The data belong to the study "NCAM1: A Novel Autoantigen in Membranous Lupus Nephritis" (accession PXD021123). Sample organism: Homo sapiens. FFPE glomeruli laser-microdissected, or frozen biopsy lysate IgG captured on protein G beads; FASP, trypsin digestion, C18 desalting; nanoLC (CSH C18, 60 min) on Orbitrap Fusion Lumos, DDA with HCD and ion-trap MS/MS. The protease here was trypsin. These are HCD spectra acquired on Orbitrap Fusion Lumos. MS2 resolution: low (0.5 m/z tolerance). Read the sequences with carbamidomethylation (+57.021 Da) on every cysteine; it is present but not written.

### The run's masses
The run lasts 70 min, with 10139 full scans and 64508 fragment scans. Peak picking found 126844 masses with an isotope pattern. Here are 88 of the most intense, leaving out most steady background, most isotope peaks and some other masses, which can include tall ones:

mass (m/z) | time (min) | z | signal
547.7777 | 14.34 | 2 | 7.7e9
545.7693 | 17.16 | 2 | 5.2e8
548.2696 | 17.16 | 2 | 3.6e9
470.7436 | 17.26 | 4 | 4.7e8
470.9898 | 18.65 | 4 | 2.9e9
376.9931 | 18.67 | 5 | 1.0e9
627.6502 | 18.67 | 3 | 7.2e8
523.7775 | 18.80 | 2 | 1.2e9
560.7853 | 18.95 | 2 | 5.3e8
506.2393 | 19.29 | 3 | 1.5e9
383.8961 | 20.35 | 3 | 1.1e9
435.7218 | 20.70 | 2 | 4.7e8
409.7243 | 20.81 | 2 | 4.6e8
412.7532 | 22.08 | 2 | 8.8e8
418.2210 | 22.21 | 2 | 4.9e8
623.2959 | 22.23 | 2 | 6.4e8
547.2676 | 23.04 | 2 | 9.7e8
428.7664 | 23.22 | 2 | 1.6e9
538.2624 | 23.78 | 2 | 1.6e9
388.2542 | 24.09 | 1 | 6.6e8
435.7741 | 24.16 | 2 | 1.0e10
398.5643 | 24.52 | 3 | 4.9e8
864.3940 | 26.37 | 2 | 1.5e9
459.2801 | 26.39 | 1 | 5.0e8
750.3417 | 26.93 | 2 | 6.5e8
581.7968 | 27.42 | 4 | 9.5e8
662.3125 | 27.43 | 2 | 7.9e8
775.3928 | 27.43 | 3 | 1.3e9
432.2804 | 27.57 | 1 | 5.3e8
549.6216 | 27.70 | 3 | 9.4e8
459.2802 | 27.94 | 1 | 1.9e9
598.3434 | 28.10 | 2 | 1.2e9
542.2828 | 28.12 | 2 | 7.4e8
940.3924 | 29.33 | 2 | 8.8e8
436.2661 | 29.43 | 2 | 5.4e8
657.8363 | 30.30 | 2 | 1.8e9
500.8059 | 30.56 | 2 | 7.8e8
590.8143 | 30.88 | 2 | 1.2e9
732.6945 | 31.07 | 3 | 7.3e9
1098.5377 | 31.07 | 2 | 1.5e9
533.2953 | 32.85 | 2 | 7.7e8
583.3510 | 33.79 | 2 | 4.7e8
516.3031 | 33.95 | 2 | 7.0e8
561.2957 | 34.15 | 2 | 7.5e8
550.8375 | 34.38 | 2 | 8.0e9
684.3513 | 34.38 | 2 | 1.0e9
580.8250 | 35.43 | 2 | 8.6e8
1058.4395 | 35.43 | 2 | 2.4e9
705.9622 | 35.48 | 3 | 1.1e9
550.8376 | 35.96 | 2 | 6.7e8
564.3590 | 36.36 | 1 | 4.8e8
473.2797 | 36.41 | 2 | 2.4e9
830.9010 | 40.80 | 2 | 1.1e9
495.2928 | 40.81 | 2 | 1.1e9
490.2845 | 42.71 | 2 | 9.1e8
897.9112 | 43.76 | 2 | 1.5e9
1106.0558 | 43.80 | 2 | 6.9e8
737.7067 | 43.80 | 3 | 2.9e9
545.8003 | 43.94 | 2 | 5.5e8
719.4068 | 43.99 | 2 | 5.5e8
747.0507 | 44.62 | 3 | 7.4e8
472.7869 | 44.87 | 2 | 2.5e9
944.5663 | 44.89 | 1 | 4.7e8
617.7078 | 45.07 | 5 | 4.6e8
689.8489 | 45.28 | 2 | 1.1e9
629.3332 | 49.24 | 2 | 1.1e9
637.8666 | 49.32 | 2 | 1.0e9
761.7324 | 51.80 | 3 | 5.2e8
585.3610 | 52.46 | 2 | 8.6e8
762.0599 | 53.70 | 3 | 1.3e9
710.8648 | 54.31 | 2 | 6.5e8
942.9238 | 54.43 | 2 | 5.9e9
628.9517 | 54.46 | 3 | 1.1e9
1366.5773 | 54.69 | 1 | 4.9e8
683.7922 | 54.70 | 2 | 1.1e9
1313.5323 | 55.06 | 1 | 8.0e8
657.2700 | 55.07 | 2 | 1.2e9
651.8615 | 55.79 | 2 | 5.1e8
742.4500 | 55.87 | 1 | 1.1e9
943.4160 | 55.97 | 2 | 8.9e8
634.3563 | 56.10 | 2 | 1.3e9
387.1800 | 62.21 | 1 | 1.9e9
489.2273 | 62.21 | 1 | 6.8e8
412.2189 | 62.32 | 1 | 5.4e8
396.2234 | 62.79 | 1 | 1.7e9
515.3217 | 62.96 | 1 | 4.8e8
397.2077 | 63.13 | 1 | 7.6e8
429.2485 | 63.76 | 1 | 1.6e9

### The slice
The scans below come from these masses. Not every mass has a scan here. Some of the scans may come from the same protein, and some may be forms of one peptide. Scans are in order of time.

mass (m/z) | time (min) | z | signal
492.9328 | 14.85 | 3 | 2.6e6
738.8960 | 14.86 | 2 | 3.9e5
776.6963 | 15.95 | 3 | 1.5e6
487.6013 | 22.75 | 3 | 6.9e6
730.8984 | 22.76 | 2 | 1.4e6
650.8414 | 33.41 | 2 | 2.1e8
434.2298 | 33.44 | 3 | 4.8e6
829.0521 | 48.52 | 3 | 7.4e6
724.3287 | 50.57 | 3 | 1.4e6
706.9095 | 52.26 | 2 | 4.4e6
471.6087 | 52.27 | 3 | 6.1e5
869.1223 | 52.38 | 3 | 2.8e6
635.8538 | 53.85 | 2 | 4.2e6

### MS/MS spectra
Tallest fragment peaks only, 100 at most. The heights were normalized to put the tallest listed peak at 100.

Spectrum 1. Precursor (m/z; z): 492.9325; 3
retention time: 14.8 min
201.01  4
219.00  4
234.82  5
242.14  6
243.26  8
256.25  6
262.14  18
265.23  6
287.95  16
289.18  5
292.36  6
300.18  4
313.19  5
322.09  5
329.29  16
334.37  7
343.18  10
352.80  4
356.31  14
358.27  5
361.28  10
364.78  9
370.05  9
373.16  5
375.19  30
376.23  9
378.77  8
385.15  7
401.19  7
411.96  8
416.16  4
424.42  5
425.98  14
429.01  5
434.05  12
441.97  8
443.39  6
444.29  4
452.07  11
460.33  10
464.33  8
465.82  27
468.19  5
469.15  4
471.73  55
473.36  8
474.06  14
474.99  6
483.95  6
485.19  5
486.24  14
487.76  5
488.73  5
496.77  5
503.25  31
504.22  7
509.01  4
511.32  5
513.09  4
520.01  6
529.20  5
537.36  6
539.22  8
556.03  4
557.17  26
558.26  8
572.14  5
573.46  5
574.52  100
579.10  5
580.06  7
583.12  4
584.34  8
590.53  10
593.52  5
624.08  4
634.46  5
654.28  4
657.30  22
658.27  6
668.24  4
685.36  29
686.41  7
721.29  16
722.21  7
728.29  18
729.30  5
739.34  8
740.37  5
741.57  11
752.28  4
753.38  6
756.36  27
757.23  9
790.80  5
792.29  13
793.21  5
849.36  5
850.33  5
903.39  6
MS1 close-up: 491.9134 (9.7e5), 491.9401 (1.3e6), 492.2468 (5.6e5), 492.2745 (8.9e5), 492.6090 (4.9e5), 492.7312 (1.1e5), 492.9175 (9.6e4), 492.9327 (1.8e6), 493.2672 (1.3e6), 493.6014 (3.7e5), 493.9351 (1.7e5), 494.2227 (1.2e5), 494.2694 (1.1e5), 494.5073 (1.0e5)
Fragment ions:
y2	262.14
y3	375.19
y4	503.25
y5	574.52
y6	721.29
y6++	361.28
y7	792.29
b2	256.25
b3	385.15
b4	486.24
b6	685.36
b6++	343.18
b7	756.36
b8	903.39
b5-H2O	539.22
b5 or y5-NH3	557.17
y3 isotope	376.23
y4 isotope	504.22
b6 isotope	686.41
y6 isotope	722.21
b7 isotope	757.23
y7 isotope	793.21
Peptide matches: {"IK[Methyl]ETAQAM[Oxidation]AQLSR": "65%", "IKE[Methyl]TAQAM[Oxidation]AQLSR": "20%"}
These differ only in where the modification sits.
From: Exostosin-2 (EXT2, Q93063)

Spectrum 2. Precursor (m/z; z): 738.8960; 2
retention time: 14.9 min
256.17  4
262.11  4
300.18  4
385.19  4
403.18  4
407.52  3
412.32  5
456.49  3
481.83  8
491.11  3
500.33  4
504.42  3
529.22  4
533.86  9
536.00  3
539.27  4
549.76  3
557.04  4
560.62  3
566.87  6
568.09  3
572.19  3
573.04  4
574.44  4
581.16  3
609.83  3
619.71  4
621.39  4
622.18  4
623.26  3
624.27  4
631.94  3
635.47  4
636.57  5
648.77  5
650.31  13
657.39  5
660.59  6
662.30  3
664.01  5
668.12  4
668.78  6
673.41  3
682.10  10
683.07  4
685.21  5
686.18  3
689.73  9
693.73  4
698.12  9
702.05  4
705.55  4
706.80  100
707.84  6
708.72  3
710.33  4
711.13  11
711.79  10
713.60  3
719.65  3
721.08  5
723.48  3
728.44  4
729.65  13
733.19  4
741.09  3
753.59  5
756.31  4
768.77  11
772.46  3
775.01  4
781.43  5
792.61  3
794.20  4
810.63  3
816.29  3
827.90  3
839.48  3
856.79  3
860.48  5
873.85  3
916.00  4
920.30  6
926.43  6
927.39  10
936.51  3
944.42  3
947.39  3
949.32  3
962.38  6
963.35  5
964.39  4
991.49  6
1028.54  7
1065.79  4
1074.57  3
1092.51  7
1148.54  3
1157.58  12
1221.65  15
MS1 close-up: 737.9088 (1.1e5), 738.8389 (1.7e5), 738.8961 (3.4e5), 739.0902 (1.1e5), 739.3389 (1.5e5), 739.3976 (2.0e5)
Fragment ions:
y2	262.11
y5	574.44
y9	991.49
y10	1092.51
y11	1221.65
b2	256.17
b3	385.19
b7	756.31
b5-H2O	539.27
prec-H2O++	729.65
Peptide matches: {"IK[Methyl]ETAQAM[Oxidation]AQLSR": "40%"}
From: Exostosin-2 (EXT2, Q93063), if the peptide is right

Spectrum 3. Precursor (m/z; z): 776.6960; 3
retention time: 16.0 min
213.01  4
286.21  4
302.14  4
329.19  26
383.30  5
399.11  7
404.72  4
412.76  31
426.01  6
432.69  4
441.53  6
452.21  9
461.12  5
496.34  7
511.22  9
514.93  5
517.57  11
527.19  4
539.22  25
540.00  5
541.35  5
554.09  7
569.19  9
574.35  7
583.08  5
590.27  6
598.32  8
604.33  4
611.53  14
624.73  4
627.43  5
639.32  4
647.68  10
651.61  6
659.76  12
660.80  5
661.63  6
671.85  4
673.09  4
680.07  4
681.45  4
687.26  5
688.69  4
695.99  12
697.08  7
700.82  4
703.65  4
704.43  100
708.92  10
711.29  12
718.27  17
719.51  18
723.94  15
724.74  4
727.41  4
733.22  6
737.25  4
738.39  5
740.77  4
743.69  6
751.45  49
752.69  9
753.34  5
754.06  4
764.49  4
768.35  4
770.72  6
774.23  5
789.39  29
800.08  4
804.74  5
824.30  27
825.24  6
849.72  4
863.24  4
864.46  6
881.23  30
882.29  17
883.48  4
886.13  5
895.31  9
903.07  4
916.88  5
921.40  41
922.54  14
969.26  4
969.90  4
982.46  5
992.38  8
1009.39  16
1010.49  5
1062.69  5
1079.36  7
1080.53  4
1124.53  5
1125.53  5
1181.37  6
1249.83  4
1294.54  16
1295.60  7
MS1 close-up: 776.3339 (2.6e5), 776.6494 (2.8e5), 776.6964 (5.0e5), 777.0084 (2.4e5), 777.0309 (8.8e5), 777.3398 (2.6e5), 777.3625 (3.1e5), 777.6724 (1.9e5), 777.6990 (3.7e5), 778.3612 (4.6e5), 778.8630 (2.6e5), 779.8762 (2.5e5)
Fragment ions:
y3	452.21
y5	681.45
y10	1294.54
y10++	647.68
y11++	704.43
b6	751.45
b7	864.46
b8	921.40
b9++	517.57
b12++	711.29
b14++	824.30
b15++	881.23
y12-H2O++	723.94
b8 isotope	922.54
y10 isotope	1295.60
Peptide matches: {"YGASWWIGLQEERANDEFR[Deamidated]": "30%", "YGASWWIGLQEERAN[Deamidated]DEFR": "5%", "YGASWWIGLQ[Deamidated]EERANDEFR": "5%"}
These differ only in where the modification sits.
From: Secretory phospholipase A2 receptor (PLA2R1, Q13018), if the peptide is right

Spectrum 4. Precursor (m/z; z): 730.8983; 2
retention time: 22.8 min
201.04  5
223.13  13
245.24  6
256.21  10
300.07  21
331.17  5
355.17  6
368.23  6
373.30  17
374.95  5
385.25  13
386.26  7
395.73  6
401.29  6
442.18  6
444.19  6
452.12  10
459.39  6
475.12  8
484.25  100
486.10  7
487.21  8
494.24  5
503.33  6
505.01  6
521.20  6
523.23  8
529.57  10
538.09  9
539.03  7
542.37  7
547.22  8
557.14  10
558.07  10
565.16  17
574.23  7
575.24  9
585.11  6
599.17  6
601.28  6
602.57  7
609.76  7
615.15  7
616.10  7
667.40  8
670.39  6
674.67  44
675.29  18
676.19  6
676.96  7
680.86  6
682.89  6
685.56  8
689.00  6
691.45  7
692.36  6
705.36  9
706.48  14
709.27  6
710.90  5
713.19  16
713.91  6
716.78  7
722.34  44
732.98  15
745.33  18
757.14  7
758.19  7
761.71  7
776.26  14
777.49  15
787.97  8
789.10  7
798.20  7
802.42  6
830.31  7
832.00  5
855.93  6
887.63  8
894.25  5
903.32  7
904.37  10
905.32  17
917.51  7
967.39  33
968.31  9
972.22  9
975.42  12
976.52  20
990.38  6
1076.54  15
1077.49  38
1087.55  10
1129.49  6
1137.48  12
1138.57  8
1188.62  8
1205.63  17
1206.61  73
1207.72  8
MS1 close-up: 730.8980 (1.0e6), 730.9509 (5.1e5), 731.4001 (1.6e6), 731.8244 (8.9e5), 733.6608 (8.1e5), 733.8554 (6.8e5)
Fragment ions:
y4	503.33
y5	574.23
y6	705.36
y7	776.26
y8	904.37
y9	975.42
y10	1076.54
y11	1205.63
y12++	674.67
b2	256.21
b3	385.25
y11-NH3	1188.62
b3-NH3	368.23
b6-H2O	667.40
b5 or y5-NH3	557.14
Peptide matches: {"IK[Methyl]ETAQAMAQLSR": "90%"}
From: Exostosin-2 (EXT2, Q93063)

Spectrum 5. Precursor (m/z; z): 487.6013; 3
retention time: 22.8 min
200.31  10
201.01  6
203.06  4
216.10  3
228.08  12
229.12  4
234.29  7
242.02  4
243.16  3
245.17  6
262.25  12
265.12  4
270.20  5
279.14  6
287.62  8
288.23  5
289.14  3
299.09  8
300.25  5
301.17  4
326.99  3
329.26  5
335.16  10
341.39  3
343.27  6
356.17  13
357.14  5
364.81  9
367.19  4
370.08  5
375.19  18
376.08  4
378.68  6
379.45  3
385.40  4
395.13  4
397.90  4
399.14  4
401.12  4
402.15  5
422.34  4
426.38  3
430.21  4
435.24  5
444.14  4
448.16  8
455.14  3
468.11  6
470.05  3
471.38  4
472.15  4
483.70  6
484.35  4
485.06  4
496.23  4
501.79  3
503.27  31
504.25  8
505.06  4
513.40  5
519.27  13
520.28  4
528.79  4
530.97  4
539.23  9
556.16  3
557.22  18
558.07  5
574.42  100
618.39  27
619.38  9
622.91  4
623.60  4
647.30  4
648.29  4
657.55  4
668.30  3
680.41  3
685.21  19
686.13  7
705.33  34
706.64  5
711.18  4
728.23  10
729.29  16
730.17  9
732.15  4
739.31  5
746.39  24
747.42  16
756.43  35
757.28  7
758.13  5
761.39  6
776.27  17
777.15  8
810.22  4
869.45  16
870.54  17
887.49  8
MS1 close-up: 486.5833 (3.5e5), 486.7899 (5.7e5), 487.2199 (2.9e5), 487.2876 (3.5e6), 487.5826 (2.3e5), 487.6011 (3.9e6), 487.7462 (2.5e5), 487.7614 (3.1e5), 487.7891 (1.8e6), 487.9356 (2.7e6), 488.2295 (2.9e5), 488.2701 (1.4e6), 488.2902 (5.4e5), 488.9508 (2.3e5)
Fragment ions:
y2	262.25
y3	375.19
y4	503.27
y5	574.42
y6	705.33
y7	776.27
b6	685.21
b7	756.43
b8	887.49
b8-H2O	869.45
a2	228.08
b5-H2O or y10++	539.23
b5 or y5-NH3	557.22
y3 isotope	376.08
y4 isotope	504.25
b6 isotope	686.13
b7 isotope	757.28
y7 isotope	777.15
Peptide matches: {"IK[Methyl]ETAQAMAQLSR": "50%", "IKE[Methyl]TAQAMAQLSR": "35%"}
These differ only in where the modification sits.
From: Exostosin-2 (EXT2, Q93063)

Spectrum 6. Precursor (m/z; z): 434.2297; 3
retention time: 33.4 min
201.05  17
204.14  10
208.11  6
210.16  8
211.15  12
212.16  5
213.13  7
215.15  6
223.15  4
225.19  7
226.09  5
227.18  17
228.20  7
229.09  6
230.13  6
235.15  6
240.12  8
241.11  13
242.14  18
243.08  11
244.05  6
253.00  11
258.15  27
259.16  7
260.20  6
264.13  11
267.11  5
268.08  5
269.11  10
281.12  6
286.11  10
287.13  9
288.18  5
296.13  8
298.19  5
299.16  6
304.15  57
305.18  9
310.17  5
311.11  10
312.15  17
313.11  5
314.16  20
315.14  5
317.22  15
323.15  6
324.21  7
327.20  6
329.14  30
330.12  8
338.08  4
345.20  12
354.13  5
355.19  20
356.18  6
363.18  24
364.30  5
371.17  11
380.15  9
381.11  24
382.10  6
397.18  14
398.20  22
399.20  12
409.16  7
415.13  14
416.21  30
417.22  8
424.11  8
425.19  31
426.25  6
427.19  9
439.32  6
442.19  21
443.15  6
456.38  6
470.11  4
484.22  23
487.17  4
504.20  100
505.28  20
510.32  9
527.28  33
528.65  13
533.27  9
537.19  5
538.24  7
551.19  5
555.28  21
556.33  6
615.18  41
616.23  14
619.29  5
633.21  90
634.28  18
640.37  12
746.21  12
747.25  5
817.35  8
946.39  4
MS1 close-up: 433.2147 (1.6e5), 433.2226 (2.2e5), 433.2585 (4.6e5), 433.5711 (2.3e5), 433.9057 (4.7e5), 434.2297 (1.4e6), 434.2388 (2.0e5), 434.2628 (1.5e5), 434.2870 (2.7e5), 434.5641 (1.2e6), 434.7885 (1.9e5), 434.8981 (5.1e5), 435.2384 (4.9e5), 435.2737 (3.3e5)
Fragment ions:
y2	304.15
y4	504.20
y5	633.21
y5++	317.22
y7	817.35
y7++	409.16
y8	946.39
b2	227.18
b3	355.19
b4	484.22
b5	555.28
y2-H2O	286.11
y3-H2O	415.13
y4-NH3	487.17
b5-H2O++	269.11
a3	327.20
b3 isotope	356.18
y4 isotope	505.28
b5 isotope	556.33
y5 isotope	634.28
Peptide matches: {"LLQEALEAEER": "99%"}
From: PDZ and LIM domain protein 2 (PDLIM2, Q96JY6)

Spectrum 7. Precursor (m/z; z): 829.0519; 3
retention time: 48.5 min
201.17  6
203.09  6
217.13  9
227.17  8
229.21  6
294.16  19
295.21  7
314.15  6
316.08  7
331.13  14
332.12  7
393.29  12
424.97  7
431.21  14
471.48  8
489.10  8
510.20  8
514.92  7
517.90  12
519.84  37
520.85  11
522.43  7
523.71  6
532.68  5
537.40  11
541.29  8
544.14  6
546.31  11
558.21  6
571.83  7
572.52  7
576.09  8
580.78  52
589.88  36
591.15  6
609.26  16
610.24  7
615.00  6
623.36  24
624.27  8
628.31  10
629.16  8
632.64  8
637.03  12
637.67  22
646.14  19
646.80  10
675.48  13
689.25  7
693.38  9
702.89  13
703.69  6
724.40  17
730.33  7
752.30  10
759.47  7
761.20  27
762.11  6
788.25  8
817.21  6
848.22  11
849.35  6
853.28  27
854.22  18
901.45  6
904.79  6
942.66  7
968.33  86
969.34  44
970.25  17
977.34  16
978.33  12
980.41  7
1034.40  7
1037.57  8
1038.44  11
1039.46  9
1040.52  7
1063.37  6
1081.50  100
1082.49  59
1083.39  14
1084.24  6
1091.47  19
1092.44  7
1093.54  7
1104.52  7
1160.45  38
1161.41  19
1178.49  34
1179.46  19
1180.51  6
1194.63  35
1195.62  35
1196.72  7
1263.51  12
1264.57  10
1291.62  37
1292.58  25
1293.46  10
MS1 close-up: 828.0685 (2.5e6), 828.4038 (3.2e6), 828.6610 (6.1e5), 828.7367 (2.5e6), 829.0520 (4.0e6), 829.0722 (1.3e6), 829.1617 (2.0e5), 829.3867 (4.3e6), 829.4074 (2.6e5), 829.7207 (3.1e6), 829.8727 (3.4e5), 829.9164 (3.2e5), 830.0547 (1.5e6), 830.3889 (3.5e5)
Fragment ions:
y2	294.16
y3	393.29
y4	522.43
y5	609.26
y6	724.40
y7	853.28
y8	968.33
y9	1081.50
y9++	541.29
y10	1194.63
b3	331.13
b7	761.20
b8	848.22
b9	977.34
b10	1034.40
b10++	517.90
b11	1091.47
b11++	546.31
b12	1178.49
b12++	589.88
b13	1291.62
b14++	702.89
b15++	759.47
b3-NH3	314.15
b6-H2O	628.31
b11-H2O++	537.40
b12-H2O	1160.45
b12-H2O++	580.78
b20-NH3++ or b20-H2O++	1038.44
y5 isotope	610.24
b7 isotope	762.11
b8 isotope	849.35
y7 isotope	854.22
y8 isotope	969.34
b9 isotope	978.33
y9 isotope	1082.49
b11 isotope	1092.44
b12-H2O isotope	1161.41
b12 isotope	1179.46
b13 isotope	1292.58
Peptide matches: {"SSRPSMDSEGGSLLLDEDSEVFK": "99%"}
From: PDZ and LIM domain protein 2 (PDLIM2, Q96JY6)

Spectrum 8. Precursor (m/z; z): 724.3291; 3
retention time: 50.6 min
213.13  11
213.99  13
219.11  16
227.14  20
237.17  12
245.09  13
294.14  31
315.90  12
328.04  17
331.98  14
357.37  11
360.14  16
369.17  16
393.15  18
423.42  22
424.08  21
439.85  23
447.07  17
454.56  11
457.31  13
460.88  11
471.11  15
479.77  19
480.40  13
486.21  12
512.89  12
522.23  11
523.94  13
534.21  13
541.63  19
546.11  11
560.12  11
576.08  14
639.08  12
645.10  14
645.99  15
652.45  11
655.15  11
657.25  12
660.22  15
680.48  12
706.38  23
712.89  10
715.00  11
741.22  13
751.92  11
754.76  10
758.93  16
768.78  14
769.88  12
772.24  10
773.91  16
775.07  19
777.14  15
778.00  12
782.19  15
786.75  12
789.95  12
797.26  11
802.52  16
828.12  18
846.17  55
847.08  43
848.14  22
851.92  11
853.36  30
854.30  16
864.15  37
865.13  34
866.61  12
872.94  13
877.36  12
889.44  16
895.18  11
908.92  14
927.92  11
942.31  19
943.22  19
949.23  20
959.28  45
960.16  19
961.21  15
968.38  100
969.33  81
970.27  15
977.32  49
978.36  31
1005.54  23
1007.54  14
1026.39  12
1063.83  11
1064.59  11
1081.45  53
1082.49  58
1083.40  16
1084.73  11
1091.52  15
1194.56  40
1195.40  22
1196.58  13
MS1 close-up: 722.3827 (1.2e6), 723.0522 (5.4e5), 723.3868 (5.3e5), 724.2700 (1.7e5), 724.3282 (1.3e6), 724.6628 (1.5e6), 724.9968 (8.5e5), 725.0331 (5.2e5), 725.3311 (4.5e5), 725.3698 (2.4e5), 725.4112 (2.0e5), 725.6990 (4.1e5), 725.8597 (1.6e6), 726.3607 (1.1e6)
Relative to scan 7, the neutral mass is about 314.17 Da lighter. The peaks in common include scan 7's y2, y3, y4, y7, y8, y9 and y10. Moved by the same mass: scan 7's b7 to 447.07 (b4 here), b8 to 534.21 (b5 here), b12 to 864.15 (b9 here), b13 to 977.32 (b10 here).
Fragment ions:
y2	294.14
y3	393.15
y4	522.23
y7	853.36
y8	968.38
y9	1081.45
y10	1194.56
y14++	754.76
b4	447.07
b5	534.21
b9	864.15
b10	977.32
b9-H2O	846.17
y7 isotope	854.30
b10 isotope	978.36
y10 isotope	1195.40
Peptide matches: {"PSM[Oxidation]DSEGGSLLLDEDSEVFK": "65%", "P[Oxidation]SMDSEGGSLLLDEDSEVFK": "30%"}
These differ only in where the modification sits.
From: PDZ and LIM domain protein 2 (PDLIM2, Q96JY6)

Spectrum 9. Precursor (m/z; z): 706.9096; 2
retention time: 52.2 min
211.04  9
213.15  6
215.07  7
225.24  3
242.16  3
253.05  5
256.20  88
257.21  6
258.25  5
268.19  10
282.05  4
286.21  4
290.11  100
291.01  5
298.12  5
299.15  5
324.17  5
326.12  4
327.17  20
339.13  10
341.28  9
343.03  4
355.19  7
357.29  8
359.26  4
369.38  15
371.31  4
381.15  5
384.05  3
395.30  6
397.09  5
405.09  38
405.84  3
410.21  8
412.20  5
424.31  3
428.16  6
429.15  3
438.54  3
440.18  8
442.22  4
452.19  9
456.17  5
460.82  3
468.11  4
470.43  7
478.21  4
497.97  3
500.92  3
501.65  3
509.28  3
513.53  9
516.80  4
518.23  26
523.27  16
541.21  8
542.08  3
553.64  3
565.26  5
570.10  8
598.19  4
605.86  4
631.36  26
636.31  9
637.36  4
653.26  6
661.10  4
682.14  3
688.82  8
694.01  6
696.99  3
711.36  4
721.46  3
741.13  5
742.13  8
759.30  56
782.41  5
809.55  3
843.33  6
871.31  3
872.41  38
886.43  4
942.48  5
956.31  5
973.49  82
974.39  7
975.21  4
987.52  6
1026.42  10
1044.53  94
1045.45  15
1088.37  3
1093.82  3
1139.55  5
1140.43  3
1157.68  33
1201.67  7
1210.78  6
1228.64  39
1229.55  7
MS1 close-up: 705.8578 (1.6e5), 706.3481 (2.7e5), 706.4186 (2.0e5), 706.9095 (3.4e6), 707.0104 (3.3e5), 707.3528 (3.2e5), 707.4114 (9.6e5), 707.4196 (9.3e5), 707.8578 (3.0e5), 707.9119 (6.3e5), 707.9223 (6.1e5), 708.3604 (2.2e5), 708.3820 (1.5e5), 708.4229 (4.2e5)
Fragment ions:
y2	290.11
y3	405.09
y4	518.23
y5	631.36
y6	759.30
y7	872.41
y8	973.49
y9	1044.53
y10	1157.68
y11	1228.64
b3	256.20
b4	369.38
b5	440.18
b6	541.21
b8	782.41
b6-H2O	523.27
b7-H2O	636.31
a4	341.28
a5	412.20
b6 isotope	542.08
b7-H2O isotope	637.36
y8 isotope	974.39
y9 isotope	1045.45
y11 isotope	1229.55
Peptide matches: {"AIALATLQIIN[Deamidated]DR": "98%"}
From: Exostosin-2 (EXT2, Q93063)

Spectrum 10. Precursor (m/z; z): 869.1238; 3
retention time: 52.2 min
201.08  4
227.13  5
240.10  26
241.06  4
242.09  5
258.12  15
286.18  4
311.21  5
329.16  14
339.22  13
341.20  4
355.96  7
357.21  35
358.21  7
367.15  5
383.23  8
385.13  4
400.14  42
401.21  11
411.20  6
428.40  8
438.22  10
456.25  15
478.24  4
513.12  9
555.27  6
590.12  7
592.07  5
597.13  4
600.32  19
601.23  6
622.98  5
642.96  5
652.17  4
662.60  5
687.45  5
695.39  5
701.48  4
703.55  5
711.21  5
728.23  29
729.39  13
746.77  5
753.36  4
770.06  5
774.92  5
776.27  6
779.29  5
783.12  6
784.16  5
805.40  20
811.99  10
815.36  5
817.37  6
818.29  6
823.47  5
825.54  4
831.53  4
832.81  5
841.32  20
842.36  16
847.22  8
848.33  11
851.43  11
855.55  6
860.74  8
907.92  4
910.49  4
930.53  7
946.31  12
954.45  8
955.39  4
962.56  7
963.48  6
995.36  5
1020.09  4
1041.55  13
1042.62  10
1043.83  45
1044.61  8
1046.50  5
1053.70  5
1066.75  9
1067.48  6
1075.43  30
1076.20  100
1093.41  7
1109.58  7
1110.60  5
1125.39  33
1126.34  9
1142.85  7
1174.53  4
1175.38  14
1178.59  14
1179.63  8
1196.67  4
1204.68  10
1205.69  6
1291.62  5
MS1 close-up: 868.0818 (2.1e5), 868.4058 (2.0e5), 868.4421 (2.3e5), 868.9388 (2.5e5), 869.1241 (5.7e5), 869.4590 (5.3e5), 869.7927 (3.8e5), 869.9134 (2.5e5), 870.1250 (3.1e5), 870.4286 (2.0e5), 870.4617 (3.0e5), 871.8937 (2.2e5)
Fragment ions:
y3	400.14
y5	600.32
y7	841.32
y8	954.45
y9	1041.55
y10	1204.68
y13++	753.36
y16++	962.56
y18++	1075.43
y19++	1125.39
b3	258.12
b4	357.21
b5	456.25
y7-H2O	823.47
y18-H2O++	1066.75
b3-H2O	240.10
b4-H2O	339.22
b5-H2O	438.22
a4	329.16
b4 isotope	358.21
y3 isotope	401.21
y5 isotope	601.23
y8 isotope	955.39
y9 isotope	1042.62
y10 isotope	1205.69
Peptide matches: {"ASVVVPEEK[Methyl]M[Oxidation]SDVYSILQSIPQR": "30%", "ASVVVPEE[Methyl]KM[Oxidation]SDVYSILQSIPQR": "25%", "ASVVVPE[Methyl]EKM[Oxidation]SDVYSILQSIPQR": "25%", "ASVVVPEEKM[Oxidation]SD[Methyl]VYSILQSIPQR": "5%"}
These differ only in where the modification sits.
From: Exostosin-2 (EXT2, Q93063)

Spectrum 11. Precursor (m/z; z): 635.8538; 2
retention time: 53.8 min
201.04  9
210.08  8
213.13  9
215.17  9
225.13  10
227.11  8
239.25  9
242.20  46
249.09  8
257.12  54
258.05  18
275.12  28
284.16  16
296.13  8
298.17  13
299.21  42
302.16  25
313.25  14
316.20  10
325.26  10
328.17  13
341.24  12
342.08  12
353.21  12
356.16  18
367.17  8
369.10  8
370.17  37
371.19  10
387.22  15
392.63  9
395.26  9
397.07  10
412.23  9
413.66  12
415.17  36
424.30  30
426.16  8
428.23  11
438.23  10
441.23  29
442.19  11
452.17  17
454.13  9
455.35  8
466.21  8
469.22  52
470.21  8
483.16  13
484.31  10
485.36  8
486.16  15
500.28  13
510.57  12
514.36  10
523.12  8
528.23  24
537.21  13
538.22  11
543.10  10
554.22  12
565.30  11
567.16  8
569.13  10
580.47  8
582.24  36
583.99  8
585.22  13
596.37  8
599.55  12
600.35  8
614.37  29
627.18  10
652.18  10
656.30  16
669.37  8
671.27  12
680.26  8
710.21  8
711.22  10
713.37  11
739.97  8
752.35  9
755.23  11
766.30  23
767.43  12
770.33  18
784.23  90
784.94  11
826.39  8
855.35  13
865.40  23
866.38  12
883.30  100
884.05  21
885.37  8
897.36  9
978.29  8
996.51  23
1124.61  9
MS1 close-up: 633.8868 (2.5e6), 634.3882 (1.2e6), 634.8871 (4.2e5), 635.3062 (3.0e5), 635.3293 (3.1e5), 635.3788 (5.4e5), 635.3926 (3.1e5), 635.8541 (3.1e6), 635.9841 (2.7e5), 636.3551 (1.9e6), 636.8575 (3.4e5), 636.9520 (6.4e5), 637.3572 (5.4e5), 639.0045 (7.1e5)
Fragment ions:
y3	275.12
b3	299.21
b4	370.17
b5	469.22
b6	582.24
b7	669.37
b8	784.23
b9	883.30
b10	996.51
b11	1124.61
y3-H2O	257.12
b4-NH3	353.21
b5-NH3	452.17
b6-NH3	565.30
b8-H2O	766.30
b9-H2O	865.40
a5	441.23
b4 isotope	371.19
b8-H2O isotope	767.43
Peptide matches: {"LGQAVLSDVLQAG": "99%"}
From: Exostosin-2 (EXT2, Q93063)

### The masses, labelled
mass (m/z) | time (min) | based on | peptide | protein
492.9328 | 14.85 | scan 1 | IK[Methyl]ETAQAM[Oxidation]AQLSR (site uncertain) | EXT2
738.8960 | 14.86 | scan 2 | IK[Methyl]ETAQAM[Oxidation]AQLSR (only a guess) | EXT2, if the peptide is right
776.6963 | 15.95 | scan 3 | YGASWWIGLQEERANDEFR[Deamidated] (only a guess) | PLA2R1, if the peptide is right
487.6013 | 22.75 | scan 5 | IK[Methyl]ETAQAMAQLSR (site uncertain) | EXT2
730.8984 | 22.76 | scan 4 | IK[Methyl]ETAQAMAQLSR | EXT2
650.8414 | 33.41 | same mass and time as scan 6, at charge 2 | LLQEALEAEER | PDLIM2
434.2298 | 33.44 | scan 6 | LLQEALEAEER | PDLIM2
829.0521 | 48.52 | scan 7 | SSRPSMDSEGGSLLLDEDSEVFK | PDLIM2
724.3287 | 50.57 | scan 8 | PSM[Oxidation]DSEGGSLLLDEDSEVFK (site uncertain) | PDLIM2
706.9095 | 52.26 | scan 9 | AIALATLQIIN[Deamidated]DR | EXT2
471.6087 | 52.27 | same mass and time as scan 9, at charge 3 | AIALATLQIIN[Deamidated]DR | EXT2
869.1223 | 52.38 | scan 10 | ASVVVPEEK[Methyl]M[Oxidation]SDVYSILQSIPQR (site uncertain) | EXT2
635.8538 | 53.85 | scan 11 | LGQAVLSDVLQAG | EXT2

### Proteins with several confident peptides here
- Scans 1, 4, 5, 9, 10 and 11: 4 peptides of Exostosin-2 (EXT2, Q93063). These scans cover residues 167-179, 326-338, 361-383 and 405-417 of its 718 residues. Scan 2 may belong here too.
- Scans 6, 7 and 8: 3 peptides of PDZ and LIM domain protein 2 (PDLIM2, Q96JY6). These scans cover residues 202-224 and 244-254 of its 352 residues.